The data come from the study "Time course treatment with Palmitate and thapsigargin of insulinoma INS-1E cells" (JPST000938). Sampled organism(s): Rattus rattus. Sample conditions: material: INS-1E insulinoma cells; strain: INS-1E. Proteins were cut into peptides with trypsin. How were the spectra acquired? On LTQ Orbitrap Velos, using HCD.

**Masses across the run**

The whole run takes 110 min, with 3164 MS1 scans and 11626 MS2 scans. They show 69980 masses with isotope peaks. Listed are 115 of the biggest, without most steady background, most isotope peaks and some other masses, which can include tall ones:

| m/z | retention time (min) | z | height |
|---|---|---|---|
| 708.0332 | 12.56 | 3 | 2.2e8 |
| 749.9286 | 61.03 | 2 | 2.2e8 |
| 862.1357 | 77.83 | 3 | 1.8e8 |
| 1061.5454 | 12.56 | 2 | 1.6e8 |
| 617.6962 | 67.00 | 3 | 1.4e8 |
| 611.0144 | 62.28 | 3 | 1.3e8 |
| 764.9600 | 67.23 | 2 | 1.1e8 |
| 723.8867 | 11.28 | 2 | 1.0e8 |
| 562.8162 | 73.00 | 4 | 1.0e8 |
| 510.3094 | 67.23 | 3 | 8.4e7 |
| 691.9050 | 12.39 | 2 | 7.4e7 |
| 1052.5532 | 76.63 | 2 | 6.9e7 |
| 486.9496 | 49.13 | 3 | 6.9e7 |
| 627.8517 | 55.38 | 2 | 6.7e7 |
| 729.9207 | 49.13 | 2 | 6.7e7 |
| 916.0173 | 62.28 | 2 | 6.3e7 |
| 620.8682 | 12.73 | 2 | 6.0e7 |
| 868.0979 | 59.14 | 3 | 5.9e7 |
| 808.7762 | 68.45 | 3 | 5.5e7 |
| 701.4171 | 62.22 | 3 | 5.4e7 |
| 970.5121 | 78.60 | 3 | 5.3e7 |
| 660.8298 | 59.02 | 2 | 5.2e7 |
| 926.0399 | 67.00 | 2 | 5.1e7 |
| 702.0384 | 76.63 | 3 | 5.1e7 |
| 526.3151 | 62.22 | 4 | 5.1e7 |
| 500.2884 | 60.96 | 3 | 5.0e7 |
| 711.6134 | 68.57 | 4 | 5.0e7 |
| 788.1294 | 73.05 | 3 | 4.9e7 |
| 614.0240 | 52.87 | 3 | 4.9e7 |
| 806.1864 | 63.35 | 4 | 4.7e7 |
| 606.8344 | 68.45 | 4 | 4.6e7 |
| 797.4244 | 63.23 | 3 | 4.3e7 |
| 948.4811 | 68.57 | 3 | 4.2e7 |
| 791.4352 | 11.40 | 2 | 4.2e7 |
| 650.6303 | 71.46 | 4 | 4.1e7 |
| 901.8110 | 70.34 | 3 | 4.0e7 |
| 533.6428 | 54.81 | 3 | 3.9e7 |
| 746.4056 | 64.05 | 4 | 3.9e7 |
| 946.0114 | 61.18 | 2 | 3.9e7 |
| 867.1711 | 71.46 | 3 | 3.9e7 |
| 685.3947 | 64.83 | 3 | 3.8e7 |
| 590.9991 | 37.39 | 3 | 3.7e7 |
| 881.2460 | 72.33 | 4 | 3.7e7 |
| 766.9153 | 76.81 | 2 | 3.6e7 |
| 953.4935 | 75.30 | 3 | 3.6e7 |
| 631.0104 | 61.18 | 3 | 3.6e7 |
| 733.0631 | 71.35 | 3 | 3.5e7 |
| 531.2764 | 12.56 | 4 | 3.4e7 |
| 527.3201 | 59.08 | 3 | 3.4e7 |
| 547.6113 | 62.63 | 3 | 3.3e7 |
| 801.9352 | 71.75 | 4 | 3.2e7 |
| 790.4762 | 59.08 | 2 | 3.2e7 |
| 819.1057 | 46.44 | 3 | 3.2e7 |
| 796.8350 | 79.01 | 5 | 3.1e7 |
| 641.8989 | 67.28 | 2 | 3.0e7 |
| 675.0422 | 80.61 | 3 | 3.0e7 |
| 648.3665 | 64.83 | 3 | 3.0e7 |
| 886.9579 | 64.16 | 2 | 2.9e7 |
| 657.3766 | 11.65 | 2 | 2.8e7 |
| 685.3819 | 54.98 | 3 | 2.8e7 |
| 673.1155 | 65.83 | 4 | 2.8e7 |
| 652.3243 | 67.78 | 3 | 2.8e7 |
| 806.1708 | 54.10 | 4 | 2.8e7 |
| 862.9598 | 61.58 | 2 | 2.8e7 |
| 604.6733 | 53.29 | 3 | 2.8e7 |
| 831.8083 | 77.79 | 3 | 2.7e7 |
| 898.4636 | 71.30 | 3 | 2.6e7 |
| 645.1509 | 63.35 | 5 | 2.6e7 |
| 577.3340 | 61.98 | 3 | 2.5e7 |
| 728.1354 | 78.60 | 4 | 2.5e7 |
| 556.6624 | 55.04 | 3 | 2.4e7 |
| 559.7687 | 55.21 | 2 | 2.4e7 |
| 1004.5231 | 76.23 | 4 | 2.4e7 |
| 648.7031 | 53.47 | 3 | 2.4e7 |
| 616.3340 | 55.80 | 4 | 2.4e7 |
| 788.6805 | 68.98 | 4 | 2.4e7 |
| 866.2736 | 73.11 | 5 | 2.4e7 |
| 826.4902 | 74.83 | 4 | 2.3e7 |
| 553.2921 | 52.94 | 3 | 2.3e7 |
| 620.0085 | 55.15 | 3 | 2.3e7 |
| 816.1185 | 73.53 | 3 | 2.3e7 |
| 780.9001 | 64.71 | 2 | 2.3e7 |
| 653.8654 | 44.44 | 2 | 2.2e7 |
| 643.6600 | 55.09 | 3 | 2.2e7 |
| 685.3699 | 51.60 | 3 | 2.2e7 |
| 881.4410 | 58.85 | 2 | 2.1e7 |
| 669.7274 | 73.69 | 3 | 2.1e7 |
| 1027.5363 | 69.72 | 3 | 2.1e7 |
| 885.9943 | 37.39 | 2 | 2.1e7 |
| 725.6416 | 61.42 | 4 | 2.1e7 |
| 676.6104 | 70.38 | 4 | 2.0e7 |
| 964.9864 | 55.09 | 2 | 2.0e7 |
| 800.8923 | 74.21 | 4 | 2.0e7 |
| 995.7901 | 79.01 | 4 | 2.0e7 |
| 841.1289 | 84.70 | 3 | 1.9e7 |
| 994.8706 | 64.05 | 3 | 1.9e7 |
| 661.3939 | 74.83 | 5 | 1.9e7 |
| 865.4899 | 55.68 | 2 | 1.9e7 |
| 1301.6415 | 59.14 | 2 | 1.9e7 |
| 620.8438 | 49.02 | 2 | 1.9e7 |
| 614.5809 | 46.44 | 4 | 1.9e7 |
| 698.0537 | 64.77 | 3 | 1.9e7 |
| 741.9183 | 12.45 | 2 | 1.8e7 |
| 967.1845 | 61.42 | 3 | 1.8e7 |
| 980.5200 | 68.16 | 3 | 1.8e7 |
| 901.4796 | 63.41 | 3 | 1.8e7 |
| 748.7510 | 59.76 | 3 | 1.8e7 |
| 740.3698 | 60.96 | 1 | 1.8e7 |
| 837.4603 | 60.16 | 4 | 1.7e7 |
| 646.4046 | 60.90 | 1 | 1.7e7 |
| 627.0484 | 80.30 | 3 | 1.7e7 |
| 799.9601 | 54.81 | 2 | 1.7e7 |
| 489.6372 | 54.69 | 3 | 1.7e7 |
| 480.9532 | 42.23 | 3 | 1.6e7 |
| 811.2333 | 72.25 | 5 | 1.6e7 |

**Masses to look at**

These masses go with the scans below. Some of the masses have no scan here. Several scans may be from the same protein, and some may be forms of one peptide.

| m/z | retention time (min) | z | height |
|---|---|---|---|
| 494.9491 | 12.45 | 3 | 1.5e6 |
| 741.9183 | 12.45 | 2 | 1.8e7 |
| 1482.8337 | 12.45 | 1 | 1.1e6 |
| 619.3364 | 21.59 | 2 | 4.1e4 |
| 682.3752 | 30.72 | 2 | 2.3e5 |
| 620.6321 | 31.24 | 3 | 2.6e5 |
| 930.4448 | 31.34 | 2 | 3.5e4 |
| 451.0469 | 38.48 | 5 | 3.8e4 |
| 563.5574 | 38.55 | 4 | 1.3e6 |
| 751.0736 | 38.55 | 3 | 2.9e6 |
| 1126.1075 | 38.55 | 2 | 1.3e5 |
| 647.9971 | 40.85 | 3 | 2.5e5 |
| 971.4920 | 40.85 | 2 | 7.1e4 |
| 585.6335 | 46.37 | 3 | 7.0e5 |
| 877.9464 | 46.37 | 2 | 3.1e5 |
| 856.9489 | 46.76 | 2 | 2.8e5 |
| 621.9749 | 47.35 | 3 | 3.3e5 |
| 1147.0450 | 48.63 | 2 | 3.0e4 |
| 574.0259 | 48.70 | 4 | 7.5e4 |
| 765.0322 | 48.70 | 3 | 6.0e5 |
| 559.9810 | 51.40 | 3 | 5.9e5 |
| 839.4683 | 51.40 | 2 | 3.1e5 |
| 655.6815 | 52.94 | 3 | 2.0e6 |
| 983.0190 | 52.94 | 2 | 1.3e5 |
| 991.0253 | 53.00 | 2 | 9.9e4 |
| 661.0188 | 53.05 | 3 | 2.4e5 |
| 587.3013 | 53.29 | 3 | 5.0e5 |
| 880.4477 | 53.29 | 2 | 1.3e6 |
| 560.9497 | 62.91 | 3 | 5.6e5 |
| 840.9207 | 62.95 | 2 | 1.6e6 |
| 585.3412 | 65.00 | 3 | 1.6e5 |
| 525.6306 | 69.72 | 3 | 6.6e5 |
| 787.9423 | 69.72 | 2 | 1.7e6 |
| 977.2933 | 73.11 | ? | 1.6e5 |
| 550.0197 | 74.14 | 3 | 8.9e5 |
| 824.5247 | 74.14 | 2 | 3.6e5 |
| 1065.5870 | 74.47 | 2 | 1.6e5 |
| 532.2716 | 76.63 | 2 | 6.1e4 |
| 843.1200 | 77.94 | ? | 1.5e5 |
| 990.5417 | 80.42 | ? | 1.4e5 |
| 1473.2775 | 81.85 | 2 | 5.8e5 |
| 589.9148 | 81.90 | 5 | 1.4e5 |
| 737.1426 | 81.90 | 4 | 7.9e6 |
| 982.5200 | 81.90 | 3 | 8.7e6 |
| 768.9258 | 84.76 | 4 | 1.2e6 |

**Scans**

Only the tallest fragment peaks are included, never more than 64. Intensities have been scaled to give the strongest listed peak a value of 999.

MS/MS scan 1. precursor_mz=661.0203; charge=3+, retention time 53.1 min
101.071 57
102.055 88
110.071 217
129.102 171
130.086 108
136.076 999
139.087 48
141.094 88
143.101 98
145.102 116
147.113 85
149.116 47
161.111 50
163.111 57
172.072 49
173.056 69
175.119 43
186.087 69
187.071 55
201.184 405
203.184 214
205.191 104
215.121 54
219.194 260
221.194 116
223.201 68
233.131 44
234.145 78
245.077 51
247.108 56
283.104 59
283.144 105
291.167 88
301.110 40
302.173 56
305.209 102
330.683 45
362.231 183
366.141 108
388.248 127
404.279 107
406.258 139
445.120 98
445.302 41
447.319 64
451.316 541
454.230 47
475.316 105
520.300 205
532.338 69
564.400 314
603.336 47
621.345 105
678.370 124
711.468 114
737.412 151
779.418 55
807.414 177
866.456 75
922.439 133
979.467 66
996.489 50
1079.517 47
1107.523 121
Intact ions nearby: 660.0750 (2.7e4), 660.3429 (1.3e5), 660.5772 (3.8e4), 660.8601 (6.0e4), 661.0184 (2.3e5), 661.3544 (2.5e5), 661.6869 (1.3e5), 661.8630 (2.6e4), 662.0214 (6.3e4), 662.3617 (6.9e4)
Proposed sequence: (itraq8)-TNTGEDGQYFLK(itraq8)
How sure: 0.99
Not ruled out: none
Source protein: RNA-binding protein Nova-1 (Nova1, Q80WA4, Rattus norvegicus)
Explained peaks: 101.071: imm(Q), 102.055: imm(E), 136.076: imm(Y), 301.110: DGQ internal, 305.209: tag ion, 406.258: b1, 451.316: y1, 520.300: b2, 564.400: y2, 603.336: b3-H2O, 621.345: b3, 678.370: b4, 711.468: y3, 779.418: a5, 807.414: b5, 922.439: b6, 979.467: b7, 1079.517: a8, 1107.523: b8

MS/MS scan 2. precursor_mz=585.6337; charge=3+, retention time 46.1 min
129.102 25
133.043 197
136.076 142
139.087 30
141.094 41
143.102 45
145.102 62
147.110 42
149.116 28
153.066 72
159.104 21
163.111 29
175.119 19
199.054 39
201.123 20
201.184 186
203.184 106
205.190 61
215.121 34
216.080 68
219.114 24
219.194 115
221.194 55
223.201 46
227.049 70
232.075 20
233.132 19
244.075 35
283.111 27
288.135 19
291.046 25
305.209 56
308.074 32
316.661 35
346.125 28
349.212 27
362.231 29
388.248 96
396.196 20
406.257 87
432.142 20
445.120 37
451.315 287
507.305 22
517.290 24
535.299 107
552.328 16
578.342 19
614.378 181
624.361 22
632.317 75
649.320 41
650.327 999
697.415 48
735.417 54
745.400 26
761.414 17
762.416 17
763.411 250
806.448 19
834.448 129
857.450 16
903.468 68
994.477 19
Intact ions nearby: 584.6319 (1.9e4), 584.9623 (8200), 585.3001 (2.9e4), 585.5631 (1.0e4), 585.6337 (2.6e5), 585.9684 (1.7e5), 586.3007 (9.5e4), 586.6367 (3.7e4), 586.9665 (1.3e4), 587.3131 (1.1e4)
Proposed sequence: (itraq8)-TEDLAC(cam)M(ox)YK(itraq8)
How sure: 0.99
Not ruled out: none
Source protein: Cullin-3 (Cul3, B5DF89, Rattus norvegicus)
Explained peaks: 133.043: imm(C(cam)), 136.076: imm(Y), 232.075: AC(cam) internal, 305.209: tag ion, 308.074: C(cam)M(ox) internal, 406.257: b1, 451.315: y1, 507.305: a2, 517.290: b2-H2O, 535.299: b2, 614.378: y2, 632.317: b3-H2O, 650.327: b3, 697.415: y3-CH4SO, 735.417: a4, 745.400: b4-H2O, 761.414: y3, 763.411: b4, 806.448: a5, 834.448: b5, 857.450: y4-CH4SO, 994.477: b6

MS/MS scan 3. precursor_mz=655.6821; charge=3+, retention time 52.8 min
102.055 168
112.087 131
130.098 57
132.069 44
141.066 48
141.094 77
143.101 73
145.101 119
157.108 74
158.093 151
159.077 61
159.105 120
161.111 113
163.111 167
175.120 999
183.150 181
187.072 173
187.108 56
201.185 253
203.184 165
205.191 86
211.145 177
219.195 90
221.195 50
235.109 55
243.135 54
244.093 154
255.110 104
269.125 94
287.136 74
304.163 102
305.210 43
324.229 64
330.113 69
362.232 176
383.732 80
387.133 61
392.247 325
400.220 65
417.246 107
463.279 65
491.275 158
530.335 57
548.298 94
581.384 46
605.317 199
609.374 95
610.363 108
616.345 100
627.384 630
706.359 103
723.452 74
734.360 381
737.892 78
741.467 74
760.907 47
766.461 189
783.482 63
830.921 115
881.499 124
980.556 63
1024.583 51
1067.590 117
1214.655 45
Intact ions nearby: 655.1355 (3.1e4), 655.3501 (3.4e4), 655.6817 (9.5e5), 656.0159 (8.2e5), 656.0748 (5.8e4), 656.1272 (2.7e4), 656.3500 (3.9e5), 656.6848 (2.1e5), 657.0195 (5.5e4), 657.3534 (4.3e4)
Proposed sequence: (itraq8)-GEGGEFSVDRPIIER
How sure: 0.99
Not ruled out: none
Source protein: SERPINE1 mRNA-binding protein 1 (Serbp1, Q6AXS5, Rattus norvegicus)
Explained peaks: 102.055: imm(E), 112.087: imm(R-NH3), 157.108: y1-H2O, 158.093: y1-NH3, 159.077: EG-CO internal, 175.120: y1, 183.150: PI-CO internal, 187.072: EG internal, 187.108: SV internal, 211.145: PI internal, 235.109: FS internal, 243.135: IE internal, 244.093: EGG internal, 287.136: y2-NH3, 304.163: y2, 305.210: tag ion, 324.229: PII internal, 362.232: b1, 383.732: y6-NH3^2, 392.247: y6^2, 400.220: y3-NH3, 417.246: y3, 463.279: a2, 491.275: b2, 530.335: y4, 548.298: b3, 605.317: b4, 609.374: y5-H2O, 610.363: y5-NH3, 616.345: y10^2, 627.384: y5, 706.359: a5, 734.360: b5, 737.892: y13^2, 766.461: y6-NH3, 783.482: y6, 881.499: y7-NH3, 980.556: y8-NH3, 1067.590: y9-NH3, 1214.655: y10-NH3

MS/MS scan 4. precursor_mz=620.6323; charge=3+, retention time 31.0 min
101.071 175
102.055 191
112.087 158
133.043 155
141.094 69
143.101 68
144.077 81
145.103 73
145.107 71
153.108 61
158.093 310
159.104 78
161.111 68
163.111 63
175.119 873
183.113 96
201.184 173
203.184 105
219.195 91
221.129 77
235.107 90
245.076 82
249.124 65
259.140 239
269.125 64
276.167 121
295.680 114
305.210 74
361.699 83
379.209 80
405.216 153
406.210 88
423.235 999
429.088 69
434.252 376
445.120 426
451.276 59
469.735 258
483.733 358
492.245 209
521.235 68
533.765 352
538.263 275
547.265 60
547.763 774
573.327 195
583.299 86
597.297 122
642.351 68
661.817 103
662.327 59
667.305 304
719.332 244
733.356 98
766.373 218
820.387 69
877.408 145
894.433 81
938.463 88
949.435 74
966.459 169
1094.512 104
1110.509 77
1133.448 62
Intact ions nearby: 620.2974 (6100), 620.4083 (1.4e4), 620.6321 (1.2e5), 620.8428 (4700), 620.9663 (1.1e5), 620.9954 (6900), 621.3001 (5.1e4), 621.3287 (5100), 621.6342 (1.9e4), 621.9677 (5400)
Proposed sequence: (itraq8)-ERC(cam)SEQVEDFTR
How sure: 0.99
Not ruled out: none
Source protein: COX assembly mitochondrial protein (Cmc1, A6I3T7, Rattus norvegicus)
Explained peaks: 101.071: imm(Q), 102.055: imm(E), 112.087: imm(R-NH3), 133.043: imm(C(cam)), 158.093: y1-NH3, 175.119: y1, 221.129: FT-CO internal, 245.076: ED internal, 249.124: FT internal, 259.140: y2-NH3, 276.167: y2, 295.680: b2^2, 305.210: tag ion, 406.210: y3-NH3, 423.235: y3, 434.252: b1, 483.733: b5^2, 521.235: y4-NH3, 538.263: y4, 547.763: b6^2, 573.327: b2-NH3, 597.297: b7^2, 661.817: b8^2, 662.327: b8^2+i, 667.305: y5, 719.332: b9^2, 733.356: b3-NH3, 766.373: y6, 820.387: b4-NH3, 877.408: y7-NH3, 894.433: y7, 938.463: a5, 949.435: b5-NH3, 966.459: b5, 1094.512: b6, 1110.509: y9

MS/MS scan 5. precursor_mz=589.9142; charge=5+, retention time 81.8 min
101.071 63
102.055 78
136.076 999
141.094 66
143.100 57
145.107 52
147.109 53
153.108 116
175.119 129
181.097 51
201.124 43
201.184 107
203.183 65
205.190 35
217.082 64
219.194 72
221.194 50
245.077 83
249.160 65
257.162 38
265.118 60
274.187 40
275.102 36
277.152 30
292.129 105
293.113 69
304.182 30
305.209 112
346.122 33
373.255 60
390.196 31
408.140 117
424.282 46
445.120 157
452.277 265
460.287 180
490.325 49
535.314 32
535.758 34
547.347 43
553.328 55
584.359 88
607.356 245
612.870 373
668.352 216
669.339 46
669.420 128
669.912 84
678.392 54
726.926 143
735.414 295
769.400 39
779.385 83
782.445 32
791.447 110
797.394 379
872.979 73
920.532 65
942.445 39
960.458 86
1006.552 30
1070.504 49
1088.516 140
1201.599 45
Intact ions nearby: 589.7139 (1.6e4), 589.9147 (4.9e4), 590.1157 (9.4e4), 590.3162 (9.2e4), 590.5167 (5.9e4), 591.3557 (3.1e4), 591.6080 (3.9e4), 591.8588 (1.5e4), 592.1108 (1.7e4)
Proposed sequence: (itraq8)-FTDEYQLYEDIGK(itraq8)GAFSVVR
How sure: 0.99
Not ruled out: none
Source protein: calcium/calmodulin-dependent protein kinase (Camk2b, A0A8I5ZX82, Rattus norvegicus)
Explained peaks: 101.071: imm(Q), 102.055: imm(E), 136.076: imm(Y), 175.119: y1, 217.082: TD internal, 245.077: DE internal, 249.160: LY-CO internal, 257.162: y2-NH3, 265.118: EY-CO internal, 274.187: y2, 275.102: EY-H2O internal, 277.152: LY internal, 292.129: YQ internal, 293.113: EY internal, 304.182: y5^2, 305.209: tag ion, 346.122: TDE internal, 373.255: y3, 408.140: DEY internal, 424.282: a1, 452.277: b1, 460.287: y4, 490.325: GK(itraq8) internal, 535.314: b2-H2O, 547.347: GK(itraq8)G internal, 553.328: b2, 584.359: y8^2, 607.356: y5, 612.870: y9^2, 668.352: b3, 678.392: y6, 726.926: y11^2, 735.414: y7, 769.400: a4, 779.385: b4-H2O, 782.445: y12-H2O^2, 791.447: y12^2, 797.394: b4, 872.979: y13^2, 942.445: b5-H2O, 960.458: b5, 1070.504: b6-H2O, 1088.516: b6, 1201.599: b7

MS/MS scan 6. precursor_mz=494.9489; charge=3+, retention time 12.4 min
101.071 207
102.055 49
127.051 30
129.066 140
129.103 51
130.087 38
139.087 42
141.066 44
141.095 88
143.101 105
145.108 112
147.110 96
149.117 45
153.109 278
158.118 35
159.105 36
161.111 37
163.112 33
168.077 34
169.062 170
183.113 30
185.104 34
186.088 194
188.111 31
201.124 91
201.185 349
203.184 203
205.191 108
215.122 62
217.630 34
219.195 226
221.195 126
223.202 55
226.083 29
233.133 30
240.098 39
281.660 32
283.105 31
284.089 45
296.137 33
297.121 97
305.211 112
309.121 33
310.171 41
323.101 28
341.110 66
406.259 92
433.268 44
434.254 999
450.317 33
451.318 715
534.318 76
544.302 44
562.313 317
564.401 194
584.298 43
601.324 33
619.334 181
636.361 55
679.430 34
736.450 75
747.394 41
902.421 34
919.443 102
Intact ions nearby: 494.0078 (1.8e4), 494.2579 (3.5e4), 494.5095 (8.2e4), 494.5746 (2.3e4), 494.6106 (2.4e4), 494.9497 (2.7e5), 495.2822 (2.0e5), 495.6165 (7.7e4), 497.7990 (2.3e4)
Proposed sequence: (itraq8)-EQGQGDLK(itraq8)
How sure: 0.99
Not ruled out: none
Source protein: Signal recognition particle subunit SRP72 (rCG_57035, A6JCW4, Rattus norvegicus)
Explained peaks: 101.071: imm(Q), 102.055: imm(E), 186.088: QG internal, 305.211: tag ion, 406.259: a1, 434.254: b1, 451.318: y1, 534.318: a2, 544.302: b2-H2O, 562.313: b2, 564.401: y2, 601.324: b3-H2O, 619.334: b3, 679.430: y3, 736.450: y4, 747.394: b4, 902.421: b6-NH3, 919.443: b6

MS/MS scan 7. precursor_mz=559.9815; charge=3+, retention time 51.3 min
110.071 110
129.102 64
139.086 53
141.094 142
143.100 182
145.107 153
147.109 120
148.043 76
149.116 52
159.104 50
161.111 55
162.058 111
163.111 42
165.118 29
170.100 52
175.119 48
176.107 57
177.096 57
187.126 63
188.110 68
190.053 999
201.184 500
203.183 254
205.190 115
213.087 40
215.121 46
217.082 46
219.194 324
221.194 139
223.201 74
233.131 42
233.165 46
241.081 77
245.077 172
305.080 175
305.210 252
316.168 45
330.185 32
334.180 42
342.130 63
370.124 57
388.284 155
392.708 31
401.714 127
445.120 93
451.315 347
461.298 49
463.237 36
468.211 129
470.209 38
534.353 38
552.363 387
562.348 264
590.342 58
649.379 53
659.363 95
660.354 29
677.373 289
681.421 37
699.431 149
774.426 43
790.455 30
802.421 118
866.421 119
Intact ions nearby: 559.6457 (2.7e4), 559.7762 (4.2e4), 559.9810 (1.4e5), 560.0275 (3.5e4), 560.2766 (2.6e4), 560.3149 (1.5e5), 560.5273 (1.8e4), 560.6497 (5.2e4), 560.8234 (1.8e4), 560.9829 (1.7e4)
Proposed sequence: (ac)-M(ox)DEK(itraq8)LFTK(itraq8)
How sure: 0.99
Not ruled out: none
Source protein: Serine/threonine-protein phosphatase 2A catalytic subunit alpha isoform (Ppp2ca, P63331, Rattus norvegicus)
Explained peaks: 162.058: a1, 190.053: b1, 241.081: b2-CH4SO, 305.080: b2, 305.210: tag ion, 370.124: b3-CH4SO, 451.315: y1, 534.353: y2-H2O, 552.363: y2, 659.363: DEK(itraq8)-H2O internal, 677.373: DEK(itraq8) internal, 681.421: y3-H2O, 699.431: y3, 790.455: DEK(itraq8)L internal, 802.421: b4-CH4SO, 866.421: b4

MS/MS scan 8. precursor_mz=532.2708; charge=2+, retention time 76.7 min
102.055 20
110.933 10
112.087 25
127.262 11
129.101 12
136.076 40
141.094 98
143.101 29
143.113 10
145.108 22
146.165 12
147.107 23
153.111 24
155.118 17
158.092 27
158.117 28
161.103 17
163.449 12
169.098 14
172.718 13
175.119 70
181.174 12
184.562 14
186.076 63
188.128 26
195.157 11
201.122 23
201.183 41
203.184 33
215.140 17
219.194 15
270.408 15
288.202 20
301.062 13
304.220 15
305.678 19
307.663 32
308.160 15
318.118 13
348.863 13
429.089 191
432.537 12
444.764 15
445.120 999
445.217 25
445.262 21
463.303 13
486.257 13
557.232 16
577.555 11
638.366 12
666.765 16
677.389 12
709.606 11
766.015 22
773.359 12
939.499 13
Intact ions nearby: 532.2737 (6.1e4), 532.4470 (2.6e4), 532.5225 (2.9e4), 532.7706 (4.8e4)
Proposed sequence: no reliable match

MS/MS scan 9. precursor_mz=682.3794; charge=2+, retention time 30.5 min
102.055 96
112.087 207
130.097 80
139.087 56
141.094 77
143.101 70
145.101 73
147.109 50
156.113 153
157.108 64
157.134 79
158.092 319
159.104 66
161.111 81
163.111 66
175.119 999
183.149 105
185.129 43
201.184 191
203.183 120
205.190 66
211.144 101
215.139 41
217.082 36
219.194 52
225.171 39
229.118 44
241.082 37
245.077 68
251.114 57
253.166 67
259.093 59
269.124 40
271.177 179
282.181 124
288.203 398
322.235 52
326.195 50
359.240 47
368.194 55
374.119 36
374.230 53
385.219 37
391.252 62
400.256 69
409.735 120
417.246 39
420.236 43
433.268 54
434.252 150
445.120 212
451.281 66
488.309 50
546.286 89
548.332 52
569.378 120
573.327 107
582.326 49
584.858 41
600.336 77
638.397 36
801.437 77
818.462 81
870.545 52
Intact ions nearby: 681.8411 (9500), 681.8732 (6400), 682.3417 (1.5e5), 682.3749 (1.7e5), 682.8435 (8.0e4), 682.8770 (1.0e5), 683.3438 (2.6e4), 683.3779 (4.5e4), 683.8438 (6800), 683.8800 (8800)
Proposed sequence: (itraq8)-ERLDEELR
How sure: 0.99
Not ruled out: none
Source protein: Presequence translocase associated motor 16 (Pam16, A0A8I5ZMD9, Rattus norvegicus)
Explained peaks: 102.055: imm(E), 112.087: imm(R-NH3), 157.108: y1-H2O, 158.092: y1-NH3, 175.119: y1, 217.082: DE-CO internal, 229.118: LD internal, 241.082: EE-H2O internal, 245.077: DE internal, 259.093: EE internal, 271.177: y2-NH3, 288.203: y2, 374.119: DEE internal, 385.219: RLD internal, 409.735: b4^2, 417.246: y3, 434.252: b1, 546.286: y4, 573.327: b2-NH3, 801.437: b4-NH3, 818.462: b4

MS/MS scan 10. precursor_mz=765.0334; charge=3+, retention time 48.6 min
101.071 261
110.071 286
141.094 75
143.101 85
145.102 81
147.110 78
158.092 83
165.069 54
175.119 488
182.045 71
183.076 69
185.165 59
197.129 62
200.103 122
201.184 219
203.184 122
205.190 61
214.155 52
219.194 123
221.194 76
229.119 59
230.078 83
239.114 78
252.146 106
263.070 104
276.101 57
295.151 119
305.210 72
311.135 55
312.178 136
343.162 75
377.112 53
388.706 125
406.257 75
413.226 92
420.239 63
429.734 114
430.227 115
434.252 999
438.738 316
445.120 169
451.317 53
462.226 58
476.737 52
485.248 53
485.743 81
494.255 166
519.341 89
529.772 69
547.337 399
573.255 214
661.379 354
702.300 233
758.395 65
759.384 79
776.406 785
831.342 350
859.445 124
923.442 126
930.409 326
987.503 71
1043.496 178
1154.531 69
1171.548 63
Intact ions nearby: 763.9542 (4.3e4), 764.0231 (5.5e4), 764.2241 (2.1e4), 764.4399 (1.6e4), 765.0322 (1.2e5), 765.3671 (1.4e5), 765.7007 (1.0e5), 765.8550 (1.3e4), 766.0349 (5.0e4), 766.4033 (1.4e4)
Proposed sequence: (itraq8)-ELNDM(ox)QAQLVEEC(cam)THR
How sure: 0.99
Not ruled out: none
Source protein: Rho-associated protein kinase 1 (Rock1, Q63644, Rattus norvegicus)
Explained peaks: 101.071: imm(Q), 110.071: imm(H), 158.092: y1-NH3, 175.119: y1, 200.103: QA internal, 229.119: VE internal, 230.078: ND internal, 239.114: TH internal, 263.070: DM(ox) internal, 276.101: M(ox)Q internal, 295.151: y2-NH3, 305.210: tag ion, 312.178: y2, 343.162: LND internal, 377.112: NDM(ox) internal, 406.257: a1, 413.226: y3, 434.252: b1, 519.341: a2, 547.337: b2, 573.255: y4, 661.379: b3, 702.300: y5, 758.395: b4-H2O, 776.406: b4, 831.342: y6, 859.445: b5-CH4SO, 923.442: b5, 930.409: y7, 987.503: b6-CH4SO, 1043.496: y8, 1154.531: y9-NH3, 1171.548: y9

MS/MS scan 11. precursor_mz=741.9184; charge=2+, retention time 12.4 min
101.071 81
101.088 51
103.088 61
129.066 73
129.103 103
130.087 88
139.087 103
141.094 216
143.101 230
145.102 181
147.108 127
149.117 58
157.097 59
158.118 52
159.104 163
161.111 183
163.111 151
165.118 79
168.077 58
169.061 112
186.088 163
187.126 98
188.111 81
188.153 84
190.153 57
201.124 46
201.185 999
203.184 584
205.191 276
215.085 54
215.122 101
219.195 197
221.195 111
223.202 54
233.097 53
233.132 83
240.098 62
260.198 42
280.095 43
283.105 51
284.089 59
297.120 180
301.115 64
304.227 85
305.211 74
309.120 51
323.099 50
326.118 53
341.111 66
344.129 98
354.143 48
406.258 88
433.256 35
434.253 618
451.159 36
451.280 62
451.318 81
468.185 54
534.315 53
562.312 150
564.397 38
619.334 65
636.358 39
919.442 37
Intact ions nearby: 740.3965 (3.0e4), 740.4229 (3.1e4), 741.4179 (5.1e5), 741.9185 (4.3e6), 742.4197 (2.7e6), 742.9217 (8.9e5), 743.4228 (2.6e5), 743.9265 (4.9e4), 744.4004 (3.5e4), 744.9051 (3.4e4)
Same neutral mass as scan 6, at another charge and at about the same time. Recurring here: that scan's b1, b2, b3, b6, y1 and y2.
Proposed sequence: (itraq8)-EQGQGDLK(itraq8)
How sure: 0.90
Not ruled out: none
Source protein: Signal recognition particle subunit SRP72 (rCG_57035, A6JCW4, Rattus norvegicus)
Explained peaks: 101.071: imm(Q), 305.211: tag ion, 406.258: a1, 434.253: b1, 451.318: y1, 534.315: a2, 562.312: b2, 564.397: y2, 619.334: b3, 919.442: b6

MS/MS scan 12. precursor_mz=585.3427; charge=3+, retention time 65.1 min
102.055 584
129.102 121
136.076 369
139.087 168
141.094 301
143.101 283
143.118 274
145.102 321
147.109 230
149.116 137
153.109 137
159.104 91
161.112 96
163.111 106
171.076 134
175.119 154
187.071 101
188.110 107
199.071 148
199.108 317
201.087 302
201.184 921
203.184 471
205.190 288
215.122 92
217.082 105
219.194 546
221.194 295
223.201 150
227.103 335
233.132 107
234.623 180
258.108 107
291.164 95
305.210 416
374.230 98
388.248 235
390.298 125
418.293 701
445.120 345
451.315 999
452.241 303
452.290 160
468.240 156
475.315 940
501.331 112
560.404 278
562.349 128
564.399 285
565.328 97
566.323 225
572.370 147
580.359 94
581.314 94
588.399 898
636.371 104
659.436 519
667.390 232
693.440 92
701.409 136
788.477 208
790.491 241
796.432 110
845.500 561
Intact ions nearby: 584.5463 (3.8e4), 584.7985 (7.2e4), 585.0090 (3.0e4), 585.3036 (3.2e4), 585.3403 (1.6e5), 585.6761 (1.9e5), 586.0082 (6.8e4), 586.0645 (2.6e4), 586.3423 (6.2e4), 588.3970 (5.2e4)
Proposed sequence: (itraq8)-IGLAEGLESEK(itraq8)
How sure: 0.99
Not ruled out: none
Source protein: Receptor-type tyrosine-protein phosphatase zeta (Ptprz1, Q62656, Rattus norvegicus)
Explained peaks: 102.055: imm(E), 258.108: AEG internal, 305.210: tag ion, 390.298: a1, 418.293: b1, 451.315: y1, 475.315: b2, 560.404: a3, 562.349: y2-H2O, 580.359: y2, 588.399: b3, 659.436: b4, 667.390: y3, 788.477: b5, 796.432: y4, 845.500: b6

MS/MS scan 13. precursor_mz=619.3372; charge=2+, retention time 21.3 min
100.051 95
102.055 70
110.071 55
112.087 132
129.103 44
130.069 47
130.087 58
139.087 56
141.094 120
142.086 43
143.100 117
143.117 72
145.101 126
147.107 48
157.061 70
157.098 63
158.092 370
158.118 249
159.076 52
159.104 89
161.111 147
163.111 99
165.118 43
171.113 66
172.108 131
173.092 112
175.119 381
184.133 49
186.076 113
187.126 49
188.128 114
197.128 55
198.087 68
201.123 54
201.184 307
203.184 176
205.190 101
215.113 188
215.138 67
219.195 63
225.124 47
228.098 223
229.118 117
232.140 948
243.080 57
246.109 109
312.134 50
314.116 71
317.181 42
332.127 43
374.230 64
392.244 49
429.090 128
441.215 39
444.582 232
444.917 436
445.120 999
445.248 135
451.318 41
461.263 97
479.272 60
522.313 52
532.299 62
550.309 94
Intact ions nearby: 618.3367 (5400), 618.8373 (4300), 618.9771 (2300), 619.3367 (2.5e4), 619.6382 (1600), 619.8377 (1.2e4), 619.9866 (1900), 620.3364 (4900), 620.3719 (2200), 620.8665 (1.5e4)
Proposed sequence: (itraq8)-SSAVELDGR
How sure: 0.99
Not ruled out: none
Source protein: Multiple PDZ domain protein (Mpdz, O55164, Rattus norvegicus)
Explained peaks: 102.055: imm(E), 112.087: imm(R-NH3), 158.092: y1-NH3, 175.119: y1, 215.113: y2-NH3, 232.140: y2, 392.244: b1, 461.263: b2-H2O, 479.272: b2, 522.313: a3, 532.299: b3-H2O, 550.309: b3

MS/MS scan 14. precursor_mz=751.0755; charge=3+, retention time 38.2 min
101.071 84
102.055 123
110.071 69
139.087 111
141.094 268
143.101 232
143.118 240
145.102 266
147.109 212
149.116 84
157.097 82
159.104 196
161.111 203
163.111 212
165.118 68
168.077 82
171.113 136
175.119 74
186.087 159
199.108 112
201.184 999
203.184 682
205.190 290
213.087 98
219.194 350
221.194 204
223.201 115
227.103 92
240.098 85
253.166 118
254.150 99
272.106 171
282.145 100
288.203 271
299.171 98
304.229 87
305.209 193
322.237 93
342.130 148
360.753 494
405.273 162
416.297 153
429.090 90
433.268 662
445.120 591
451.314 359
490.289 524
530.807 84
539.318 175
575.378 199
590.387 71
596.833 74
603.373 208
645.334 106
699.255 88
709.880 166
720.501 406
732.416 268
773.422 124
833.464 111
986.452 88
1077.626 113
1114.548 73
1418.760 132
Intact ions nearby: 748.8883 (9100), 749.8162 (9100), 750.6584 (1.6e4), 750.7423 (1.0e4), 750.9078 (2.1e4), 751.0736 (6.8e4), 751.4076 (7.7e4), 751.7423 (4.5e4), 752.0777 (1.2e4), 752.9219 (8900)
Proposed sequence: (itraq8)-QGIETPEDQNDLRK(itraq8)
How sure: 0.99
Not ruled out: none
Source protein: Splicing factor 1 (Sf1, F1LM37, Rattus norvegicus)
Explained peaks: 101.071: imm(Q), 102.055: imm(E), 305.209: tag ion, 342.130: PED internal, 360.753: y3^2, 405.273: a1, 433.268: b1, 451.314: y1, 490.289: b2, 530.807: y6-NH3^2, 539.318: y6^2, 575.378: a3, 590.387: y2-NH3, 596.833: y7^2, 603.373: b3, 699.255: PEDQND internal, 709.880: y9^2, 720.501: y3, 732.416: b4, 833.464: b5, 1077.626: y6, 1418.760: y9

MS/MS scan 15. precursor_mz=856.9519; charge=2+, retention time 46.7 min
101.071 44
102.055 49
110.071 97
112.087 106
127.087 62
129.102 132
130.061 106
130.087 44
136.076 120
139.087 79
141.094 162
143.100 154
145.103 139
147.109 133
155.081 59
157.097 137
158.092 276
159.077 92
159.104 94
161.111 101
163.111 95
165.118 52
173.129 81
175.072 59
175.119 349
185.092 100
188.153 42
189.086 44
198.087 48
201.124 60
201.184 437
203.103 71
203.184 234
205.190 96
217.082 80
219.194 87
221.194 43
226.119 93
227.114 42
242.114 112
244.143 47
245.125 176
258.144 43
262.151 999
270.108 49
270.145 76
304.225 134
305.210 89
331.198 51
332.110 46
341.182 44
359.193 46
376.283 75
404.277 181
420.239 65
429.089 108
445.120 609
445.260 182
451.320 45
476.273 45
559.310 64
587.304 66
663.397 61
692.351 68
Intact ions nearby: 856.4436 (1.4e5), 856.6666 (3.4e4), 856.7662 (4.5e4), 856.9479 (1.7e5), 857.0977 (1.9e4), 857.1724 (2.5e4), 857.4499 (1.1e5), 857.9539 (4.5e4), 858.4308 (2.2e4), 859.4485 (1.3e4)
Proposed sequence: (itraq8)-VTTGVSSIASEDSR
How sure: 0.90
Not ruled out: none
Source protein: Teneurin-2 (Tenm2, Q9R1K2, Rattus norvegicus)
Explained peaks: 102.055: imm(E), 112.087: imm(R-NH3), 158.092: y1-NH3, 175.119: y1, 244.143: y2-H2O, 245.125: y2-NH3, 258.144: TGV internal, 262.151: y2, 305.210: tag ion, 332.110: SED internal, 359.193: TTGV internal, 376.283: a1, 404.277: b1, 663.397: b4

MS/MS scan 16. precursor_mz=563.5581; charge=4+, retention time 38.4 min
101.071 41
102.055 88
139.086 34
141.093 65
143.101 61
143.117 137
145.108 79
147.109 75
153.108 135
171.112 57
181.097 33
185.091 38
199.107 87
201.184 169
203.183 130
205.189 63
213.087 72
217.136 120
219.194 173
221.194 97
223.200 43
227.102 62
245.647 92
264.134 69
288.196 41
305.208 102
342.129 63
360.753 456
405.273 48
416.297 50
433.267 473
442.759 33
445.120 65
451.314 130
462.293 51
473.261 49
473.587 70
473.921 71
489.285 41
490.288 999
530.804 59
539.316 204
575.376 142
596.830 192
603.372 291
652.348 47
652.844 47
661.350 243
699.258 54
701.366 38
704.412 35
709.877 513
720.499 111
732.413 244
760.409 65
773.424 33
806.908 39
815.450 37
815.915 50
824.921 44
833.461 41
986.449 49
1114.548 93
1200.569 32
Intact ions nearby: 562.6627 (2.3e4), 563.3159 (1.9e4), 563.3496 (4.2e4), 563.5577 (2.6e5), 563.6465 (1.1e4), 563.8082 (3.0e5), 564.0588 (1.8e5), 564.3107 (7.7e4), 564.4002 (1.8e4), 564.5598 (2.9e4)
Same neutral mass as scan 14, at another charge and at about the same time. Recurring here: scan 14's b4, b5, y1, y3, y3^2, y6^2, y7^2 and y9^2.
Proposed sequence: (itraq8)-QGIETPEDQNDLRK(itraq8)
How sure: 0.99
Not ruled out: none
Source protein: Splicing factor 1 (Sf1, F1LM37, Rattus norvegicus)
Explained peaks: 101.071: imm(Q), 102.055: imm(E), 143.117: GI-CO internal, 171.112: GI internal, 181.097: TP-H2O internal, 199.107: TP internal, 227.102: PE internal, 305.208: tag ion, 342.129: PED internal, 360.753: y3^2, 405.273: a1, 433.267: b1, 451.314: y1, 462.293: a2, 473.261: b2-NH3, 473.587: y9^3, 473.921: y9^3+i, 490.288: b2, 530.804: y6-NH3^2, 539.316: y6^2, 575.376: a3, 596.830: y7^2, 603.372: b3, 652.348: y8-H2O^2, 652.844: y8-H2O^2+i, 661.350: y8^2, 699.258: PEDQND internal, 701.366: y9-NH3^2, 704.412: a4, 709.877: y9^2, 720.499: y3, 732.413: b4, 815.450: b5-H2O, 815.915: y11-H2O^2, 824.921: y11^2, 833.461: b5

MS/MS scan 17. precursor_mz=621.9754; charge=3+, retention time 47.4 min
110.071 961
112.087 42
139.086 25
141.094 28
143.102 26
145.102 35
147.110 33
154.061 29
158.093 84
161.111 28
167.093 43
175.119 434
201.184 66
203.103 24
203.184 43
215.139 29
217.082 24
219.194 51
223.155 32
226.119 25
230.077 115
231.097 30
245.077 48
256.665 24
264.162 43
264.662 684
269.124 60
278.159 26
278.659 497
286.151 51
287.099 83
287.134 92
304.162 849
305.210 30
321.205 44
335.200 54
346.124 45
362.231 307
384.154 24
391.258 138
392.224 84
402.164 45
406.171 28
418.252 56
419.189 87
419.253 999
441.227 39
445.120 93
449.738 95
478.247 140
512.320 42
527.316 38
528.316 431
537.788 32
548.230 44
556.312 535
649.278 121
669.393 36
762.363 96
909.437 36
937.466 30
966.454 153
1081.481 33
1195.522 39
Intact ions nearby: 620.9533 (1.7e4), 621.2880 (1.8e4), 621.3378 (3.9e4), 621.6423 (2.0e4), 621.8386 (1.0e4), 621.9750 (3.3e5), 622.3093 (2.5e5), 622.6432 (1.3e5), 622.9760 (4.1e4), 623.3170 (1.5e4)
Proposed sequence: (itraq8)-GGHINDGFLTEDER
How sure: 0.99
Not ruled out: none
Source protein: Collectrin (Cltrn, Q9ESG3, Rattus norvegicus)
Explained peaks: 110.071: imm(H), 112.087: imm(R-NH3), 158.093: y1-NH3, 175.119: y1, 203.103: TE-CO internal, 215.139: LT internal, 217.082: ED-CO internal, 230.077: ND internal, 231.097: TE internal, 245.077: ED internal, 278.659: b3^2, 286.151: y2-H2O, 287.099: NDG internal, 287.134: y2-NH3, 304.162: y2, 305.210: tag ion, 335.200: b4^2, 346.124: TED internal, 362.231: b1, 391.258: a2, 392.224: b5^2, 402.164: y3-NH3, 419.189: y3, 419.253: b2, 441.227: b6-NH3^2, 449.738: b6^2, 478.247: b7^2, 528.316: a3, 548.230: y4, 556.312: b3, 649.278: y5, 669.393: b4, 762.363: y6, 909.437: y7, 937.466: b7-H2O, 966.454: y8, 1081.481: y9, 1195.522: y10

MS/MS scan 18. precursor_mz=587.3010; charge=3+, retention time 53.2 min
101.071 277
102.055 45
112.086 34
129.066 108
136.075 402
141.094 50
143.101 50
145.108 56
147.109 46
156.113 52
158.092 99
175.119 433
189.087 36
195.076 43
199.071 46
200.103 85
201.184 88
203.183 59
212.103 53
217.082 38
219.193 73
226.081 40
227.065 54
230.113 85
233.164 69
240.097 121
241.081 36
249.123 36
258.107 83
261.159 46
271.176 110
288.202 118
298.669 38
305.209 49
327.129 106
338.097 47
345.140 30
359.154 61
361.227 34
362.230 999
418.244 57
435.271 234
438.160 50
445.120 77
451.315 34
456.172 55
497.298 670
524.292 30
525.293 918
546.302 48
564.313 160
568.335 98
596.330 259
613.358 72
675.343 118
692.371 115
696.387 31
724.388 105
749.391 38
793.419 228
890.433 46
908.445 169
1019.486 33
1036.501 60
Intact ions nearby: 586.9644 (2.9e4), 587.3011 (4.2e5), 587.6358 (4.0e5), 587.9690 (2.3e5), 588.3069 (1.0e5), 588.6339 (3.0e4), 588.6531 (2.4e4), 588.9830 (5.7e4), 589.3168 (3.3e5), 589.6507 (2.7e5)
Proposed sequence: (itraq8)-GYAQQDTQEFLR
How sure: 0.99
Not ruled out: none
Source protein: Ubiquitin carboxyl-terminal hydrolase (Usp20, A6JU13, Rattus norvegicus)
Explained peaks: 101.071: imm(Q), 102.055: imm(E), 112.086: imm(R-NH3), 136.075: imm(Y), 158.092: y1-NH3, 175.119: y1, 189.087: DT-CO internal, 199.071: DT-H2O internal, 200.103: AQ internal, 212.103: TQ-H2O internal, 217.082: DT internal, 230.113: TQ internal, 233.164: FL-CO internal, 240.097: QE-H2O internal, 258.107: QE internal, 261.159: FL internal, 271.176: y2-NH3, 288.202: y2, 305.209: tag ion, 327.129: QDT-H2O internal, 345.140: QDT internal, 359.154: TQE internal, 362.230: b1, 418.244: y3-NH3, 435.271: y3, 497.298: a2, 525.293: b2, 546.302: y4-H2O, 564.313: y4, 568.335: a3, 596.330: b3, 675.343: y5-NH3, 692.371: y5, 696.387: a4, 724.388: b4, 793.419: y6, 890.433: y7-H2O, 908.445: y7, 1019.486: y8-NH3, 1036.501: y8

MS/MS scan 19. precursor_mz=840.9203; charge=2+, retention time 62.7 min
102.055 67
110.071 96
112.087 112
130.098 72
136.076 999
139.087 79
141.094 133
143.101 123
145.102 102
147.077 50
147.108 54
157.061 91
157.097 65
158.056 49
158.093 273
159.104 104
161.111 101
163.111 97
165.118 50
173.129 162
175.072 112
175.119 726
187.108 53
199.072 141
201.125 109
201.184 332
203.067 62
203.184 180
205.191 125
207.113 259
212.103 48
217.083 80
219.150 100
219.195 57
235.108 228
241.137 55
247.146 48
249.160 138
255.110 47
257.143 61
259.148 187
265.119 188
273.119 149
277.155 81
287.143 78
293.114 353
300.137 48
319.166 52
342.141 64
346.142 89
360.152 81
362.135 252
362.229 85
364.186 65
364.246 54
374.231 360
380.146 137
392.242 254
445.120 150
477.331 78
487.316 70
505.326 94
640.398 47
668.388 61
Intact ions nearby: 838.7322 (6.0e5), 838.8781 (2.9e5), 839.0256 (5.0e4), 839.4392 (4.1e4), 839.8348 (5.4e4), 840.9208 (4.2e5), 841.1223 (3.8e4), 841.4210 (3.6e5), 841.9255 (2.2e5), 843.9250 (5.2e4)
Proposed sequence: (itraq8)-SLYESFVSSSDR
How sure: 0.90
Not ruled out: none
Source protein: Negative elongation factor E (Nelfe, A0A8J8XR86, Rattus norvegicus)
Explained peaks: 102.055: imm(E), 112.087: imm(R-NH3), 136.076: imm(Y), 158.093: y1-NH3, 175.119: y1, 273.119: y2-NH3, 360.152: y3-NH3, 362.135: YES-H2O internal, 364.246: a1, 380.146: YES internal, 392.242: b1, 477.331: a2, 487.316: b2-H2O, 505.326: b2, 640.398: a3, 668.388: b3

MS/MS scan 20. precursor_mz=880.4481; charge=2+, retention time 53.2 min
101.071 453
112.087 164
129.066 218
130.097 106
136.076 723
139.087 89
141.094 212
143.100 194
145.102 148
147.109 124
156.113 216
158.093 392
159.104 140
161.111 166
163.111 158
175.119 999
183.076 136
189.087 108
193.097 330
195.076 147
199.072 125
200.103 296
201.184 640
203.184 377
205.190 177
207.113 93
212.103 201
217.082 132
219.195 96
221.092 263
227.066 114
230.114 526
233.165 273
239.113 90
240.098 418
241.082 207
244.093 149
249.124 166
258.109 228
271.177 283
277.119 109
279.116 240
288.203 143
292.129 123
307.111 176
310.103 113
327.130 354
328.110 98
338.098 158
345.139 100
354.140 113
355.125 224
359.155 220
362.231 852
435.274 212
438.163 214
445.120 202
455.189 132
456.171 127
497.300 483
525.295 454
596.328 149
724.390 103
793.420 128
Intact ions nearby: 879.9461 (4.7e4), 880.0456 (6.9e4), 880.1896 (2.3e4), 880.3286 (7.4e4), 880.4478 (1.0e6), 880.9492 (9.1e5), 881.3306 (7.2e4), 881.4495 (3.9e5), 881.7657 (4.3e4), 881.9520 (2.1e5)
Same neutral mass as scan 18, in a different charge state and at about the same time. Recurring here: that scan's b1, b2, b3, b4, y1, y2, y3 and y6.
Proposed sequence: (itraq8)-GYAQQDTQEFLR
How sure: 0.99
Not ruled out: none
Source protein: Ubiquitin carboxyl-terminal hydrolase (Usp20, A6JU13, Rattus norvegicus)
Explained peaks: 101.071: imm(Q), 112.087: imm(R-NH3), 136.076: imm(Y), 158.093: y1-NH3, 175.119: y1, 271.177: y2-NH3, 288.203: y2, 327.130: QDT-H2O internal, 345.139: QDT internal, 359.155: TQE internal, 362.231: b1, 435.274: y3, 497.300: a2, 525.295: b2, 596.328: b3, 724.390: b4, 793.420: y6

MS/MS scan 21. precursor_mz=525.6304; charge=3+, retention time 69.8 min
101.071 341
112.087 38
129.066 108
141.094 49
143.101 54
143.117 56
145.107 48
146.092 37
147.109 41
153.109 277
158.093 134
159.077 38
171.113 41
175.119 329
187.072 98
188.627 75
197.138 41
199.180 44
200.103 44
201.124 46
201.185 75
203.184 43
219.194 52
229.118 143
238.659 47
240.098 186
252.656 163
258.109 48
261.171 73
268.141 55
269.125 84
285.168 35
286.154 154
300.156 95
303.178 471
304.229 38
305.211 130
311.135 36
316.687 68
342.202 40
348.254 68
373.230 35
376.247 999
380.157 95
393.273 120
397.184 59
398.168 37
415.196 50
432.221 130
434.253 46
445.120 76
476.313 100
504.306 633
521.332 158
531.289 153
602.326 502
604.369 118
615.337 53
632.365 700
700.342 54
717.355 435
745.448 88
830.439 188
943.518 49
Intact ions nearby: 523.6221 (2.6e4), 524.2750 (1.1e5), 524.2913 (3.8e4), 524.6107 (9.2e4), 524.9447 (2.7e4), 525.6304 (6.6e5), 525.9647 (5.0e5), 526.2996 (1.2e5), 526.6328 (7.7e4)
Proposed sequence: (itraq8)-AQQLLDAVEQR
How sure: 0.99
Not ruled out: none
Source protein: Similar to human chromosome 1 open reading frame 122 (C5h1orf122, A0ABK0LUK5, Rattus norvegicus)
Explained peaks: 101.071: imm(Q), 112.087: imm(R-NH3), 143.117: AV-CO internal, 158.093: y1-NH3, 159.077: DA-CO internal, 171.113: AV internal, 175.119: y1, 187.072: DA internal, 201.124: LD-CO internal, 229.118: LD internal, 240.098: EQ-H2O internal, 258.109: EQ internal, 285.168: y2-H2O, 286.154: y2-NH3, 300.156: LDA internal, 303.178: y2, 305.211: tag ion, 342.202: LLD internal, 348.254: a1, 376.247: b1, 415.196: y3-NH3, 432.221: y3, 476.313: a2, 504.306: b2, 531.289: y4, 602.326: y5, 604.369: a3, 615.337: b3-NH3, 632.365: b3, 717.355: y6, 745.448: b4, 830.439: y7, 943.518: y8

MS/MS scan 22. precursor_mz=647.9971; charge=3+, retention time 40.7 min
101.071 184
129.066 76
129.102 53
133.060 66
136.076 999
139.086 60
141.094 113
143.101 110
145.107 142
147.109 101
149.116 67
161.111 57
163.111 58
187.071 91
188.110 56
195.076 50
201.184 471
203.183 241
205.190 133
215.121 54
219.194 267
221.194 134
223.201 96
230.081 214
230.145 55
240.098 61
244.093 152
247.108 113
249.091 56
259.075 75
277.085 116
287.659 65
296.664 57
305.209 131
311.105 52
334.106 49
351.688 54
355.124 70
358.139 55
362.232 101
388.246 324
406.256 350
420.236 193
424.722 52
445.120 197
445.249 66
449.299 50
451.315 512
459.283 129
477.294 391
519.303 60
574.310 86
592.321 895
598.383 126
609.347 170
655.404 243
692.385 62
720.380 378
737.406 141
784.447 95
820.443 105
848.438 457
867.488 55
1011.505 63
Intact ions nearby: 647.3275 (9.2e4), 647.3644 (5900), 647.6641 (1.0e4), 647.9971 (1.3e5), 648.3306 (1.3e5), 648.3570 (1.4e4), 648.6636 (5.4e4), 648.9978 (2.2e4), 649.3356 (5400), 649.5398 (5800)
Proposed sequence: (itraq8)-TADQQYM(ox)EGFK(itraq8)
How sure: 0.99
Not ruled out: none
Source protein: Hsp90 co-chaperone Cdc37 (Cdc37, Q63692, Rattus norvegicus)
Explained peaks: 101.071: imm(Q), 136.076: imm(Y), 187.071: AD internal, 244.093: DQ internal, 249.091: M(ox)E-CO internal, 259.075: M(ox)E-H2O internal, 277.085: M(ox)E internal, 305.209: tag ion, 311.105: YM(ox) internal, 334.106: M(ox)EG internal, 406.256: b1, 449.299: a2, 451.315: y1, 459.283: b2-H2O, 477.294: b2, 574.310: b3-H2O, 592.321: b3, 598.383: y2, 655.404: y3, 692.385: a4, 720.380: b4, 784.447: y4, 820.443: a5, 848.438: b5, 867.488: y5-CH4SO, 1011.505: b6

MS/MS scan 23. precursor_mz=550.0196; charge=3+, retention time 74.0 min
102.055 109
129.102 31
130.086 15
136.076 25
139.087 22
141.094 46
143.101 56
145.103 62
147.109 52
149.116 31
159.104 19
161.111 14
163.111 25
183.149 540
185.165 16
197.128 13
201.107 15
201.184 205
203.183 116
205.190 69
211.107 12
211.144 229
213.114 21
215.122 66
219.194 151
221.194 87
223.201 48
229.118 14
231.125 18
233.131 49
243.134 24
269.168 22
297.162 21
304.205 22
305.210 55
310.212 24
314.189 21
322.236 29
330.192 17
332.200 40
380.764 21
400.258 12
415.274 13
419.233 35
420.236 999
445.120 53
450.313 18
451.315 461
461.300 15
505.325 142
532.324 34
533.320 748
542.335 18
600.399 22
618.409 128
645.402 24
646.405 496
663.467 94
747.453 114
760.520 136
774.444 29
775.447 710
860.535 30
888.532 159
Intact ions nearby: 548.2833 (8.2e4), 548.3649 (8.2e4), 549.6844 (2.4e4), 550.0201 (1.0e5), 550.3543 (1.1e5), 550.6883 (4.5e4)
Proposed sequence: (itraq8)-DLLELPIVK(itraq8)
How sure: 0.99
Not ruled out: none
Source protein: Nuclear pore complex protein Nup98-Nup96 (Nup98, P49793, Rattus norvegicus)
Explained peaks: 102.055: imm(E), 183.149: LP-CO internal, 211.144: LP internal, 243.134: LE internal, 305.210: tag ion, 310.212: PIV internal, 380.764: y4^2, 420.236: b1, 451.315: y1, 505.325: a2, 533.320: b2, 618.409: a3, 646.405: b3, 663.467: y3, 747.453: a4, 760.520: y4, 775.447: b4, 860.535: a5, 888.532: b5

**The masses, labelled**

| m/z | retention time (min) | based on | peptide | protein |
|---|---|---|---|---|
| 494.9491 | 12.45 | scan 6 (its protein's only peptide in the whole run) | (itraq8)-EQGQGDLK(itraq8) | Signal recognition particle subunit SRP72 (A6JCW4) (rests on one peptide) |
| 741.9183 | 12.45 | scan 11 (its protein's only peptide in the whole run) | (itraq8)-EQGQGDLK(itraq8) | Signal recognition particle subunit SRP72 (A6JCW4) (rests on one peptide) |
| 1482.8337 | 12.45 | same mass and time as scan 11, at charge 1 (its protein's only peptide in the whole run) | (itraq8)-EQGQGDLK(itraq8) | Signal recognition particle subunit SRP72 (A6JCW4) (rests on one peptide) |
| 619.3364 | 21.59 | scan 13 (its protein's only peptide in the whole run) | (itraq8)-SSAVELDGR | Mpdz (rests on one peptide) |
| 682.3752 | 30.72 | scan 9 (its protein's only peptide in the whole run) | (itraq8)-ERLDEELR | Pam16 (rests on one peptide) |
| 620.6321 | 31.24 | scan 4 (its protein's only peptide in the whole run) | (itraq8)-ERC(cam)SEQVEDFTR | Cmc1 (rests on one peptide) |
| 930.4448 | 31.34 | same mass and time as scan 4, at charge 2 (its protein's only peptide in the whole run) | (itraq8)-ERC(cam)SEQVEDFTR | Cmc1 (rests on one peptide) |
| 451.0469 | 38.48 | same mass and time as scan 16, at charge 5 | (itraq8)-QGIETPEDQNDLRK(itraq8) | Sf1 |
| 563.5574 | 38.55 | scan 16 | (itraq8)-QGIETPEDQNDLRK(itraq8) | Sf1 |
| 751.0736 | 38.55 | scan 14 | (itraq8)-QGIETPEDQNDLRK(itraq8) | Sf1 |
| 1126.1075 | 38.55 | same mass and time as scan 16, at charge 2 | (itraq8)-QGIETPEDQNDLRK(itraq8) | Sf1 |
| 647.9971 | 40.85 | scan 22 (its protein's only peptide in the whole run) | (itraq8)-TADQQYM(ox)EGFK(itraq8) | Cdc37 (rests on one peptide) |
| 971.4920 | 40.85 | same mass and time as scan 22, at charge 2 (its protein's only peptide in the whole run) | (itraq8)-TADQQYM(ox)EGFK(itraq8) | Cdc37 (rests on one peptide) |
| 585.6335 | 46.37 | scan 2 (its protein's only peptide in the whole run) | (itraq8)-TEDLAC(cam)M(ox)YK(itraq8) | Cul3 (rests on one peptide) |
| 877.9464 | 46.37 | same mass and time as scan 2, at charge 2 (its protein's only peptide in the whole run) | (itraq8)-TEDLAC(cam)M(ox)YK(itraq8) | Cul3 (rests on one peptide) |
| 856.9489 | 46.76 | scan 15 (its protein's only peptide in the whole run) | (itraq8)-VTTGVSSIASEDSR | Tenm2 (rests on one peptide) |
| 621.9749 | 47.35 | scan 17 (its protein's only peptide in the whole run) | (itraq8)-GGHINDGFLTEDER | Cltrn (rests on one peptide) |
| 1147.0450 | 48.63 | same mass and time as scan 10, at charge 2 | (itraq8)-ELNDM(ox)QAQLVEEC(cam)THR | Rock1 |
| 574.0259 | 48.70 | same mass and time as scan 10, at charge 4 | (itraq8)-ELNDM(ox)QAQLVEEC(cam)THR | Rock1 |
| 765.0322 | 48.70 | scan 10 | (itraq8)-ELNDM(ox)QAQLVEEC(cam)THR | Rock1 |
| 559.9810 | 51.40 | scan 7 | (ac)-M(ox)DEK(itraq8)LFTK(itraq8) | Ppp2ca |
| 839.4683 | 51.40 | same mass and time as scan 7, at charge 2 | (ac)-M(ox)DEK(itraq8)LFTK(itraq8) | Ppp2ca |
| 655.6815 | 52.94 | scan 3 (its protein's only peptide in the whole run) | (itraq8)-GEGGEFSVDRPIIER | Serbp1 (rests on one peptide) |
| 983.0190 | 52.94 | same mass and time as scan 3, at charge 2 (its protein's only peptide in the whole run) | (itraq8)-GEGGEFSVDRPIIER | Serbp1 (rests on one peptide) |
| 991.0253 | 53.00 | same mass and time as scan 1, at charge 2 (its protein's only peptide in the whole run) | (itraq8)-TNTGEDGQYFLK(itraq8) | Nova1 (rests on one peptide) |
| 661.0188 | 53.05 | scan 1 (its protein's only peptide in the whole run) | (itraq8)-TNTGEDGQYFLK(itraq8) | Nova1 (rests on one peptide) |
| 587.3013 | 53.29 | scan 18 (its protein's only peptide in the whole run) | (itraq8)-GYAQQDTQEFLR | Usp20 (rests on one peptide) |
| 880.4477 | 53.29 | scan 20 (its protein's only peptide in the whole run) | (itraq8)-GYAQQDTQEFLR | Usp20 (rests on one peptide) |
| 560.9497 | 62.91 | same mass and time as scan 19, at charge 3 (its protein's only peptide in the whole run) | (itraq8)-SLYESFVSSSDR | Nelfe (rests on one peptide) |
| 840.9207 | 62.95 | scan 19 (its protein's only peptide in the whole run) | (itraq8)-SLYESFVSSSDR | Nelfe (rests on one peptide) |
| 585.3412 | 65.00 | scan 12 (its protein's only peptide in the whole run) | (itraq8)-IGLAEGLESEK(itraq8) | Ptprz1 (rests on one peptide) |
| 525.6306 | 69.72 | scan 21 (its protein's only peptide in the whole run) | (itraq8)-AQQLLDAVEQR | C5h1orf122 (rests on one peptide) |
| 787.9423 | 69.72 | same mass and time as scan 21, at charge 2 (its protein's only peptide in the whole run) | (itraq8)-AQQLLDAVEQR | C5h1orf122 (rests on one peptide) |
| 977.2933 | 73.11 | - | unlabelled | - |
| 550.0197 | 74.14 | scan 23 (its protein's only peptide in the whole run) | (itraq8)-DLLELPIVK(itraq8) | Nup98 (rests on one peptide) |
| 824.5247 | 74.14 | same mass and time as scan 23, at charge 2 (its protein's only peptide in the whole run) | (itraq8)-DLLELPIVK(itraq8) | Nup98 (rests on one peptide) |
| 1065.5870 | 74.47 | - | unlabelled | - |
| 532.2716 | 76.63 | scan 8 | unlabelled | - |
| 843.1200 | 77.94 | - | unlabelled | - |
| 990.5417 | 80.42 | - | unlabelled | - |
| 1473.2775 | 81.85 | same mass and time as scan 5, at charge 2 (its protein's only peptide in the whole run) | (itraq8)-FTDEYQLYEDIGK(itraq8)GAFSVVR | Camk2b (rests on one peptide) |
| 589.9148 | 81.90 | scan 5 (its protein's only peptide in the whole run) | (itraq8)-FTDEYQLYEDIGK(itraq8)GAFSVVR | Camk2b (rests on one peptide) |
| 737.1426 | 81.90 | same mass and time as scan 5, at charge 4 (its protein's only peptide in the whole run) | (itraq8)-FTDEYQLYEDIGK(itraq8)GAFSVVR | Camk2b (rests on one peptide) |
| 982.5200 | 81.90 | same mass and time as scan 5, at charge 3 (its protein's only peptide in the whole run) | (itraq8)-FTDEYQLYEDIGK(itraq8)GAFSVVR | Camk2b (rests on one peptide) |
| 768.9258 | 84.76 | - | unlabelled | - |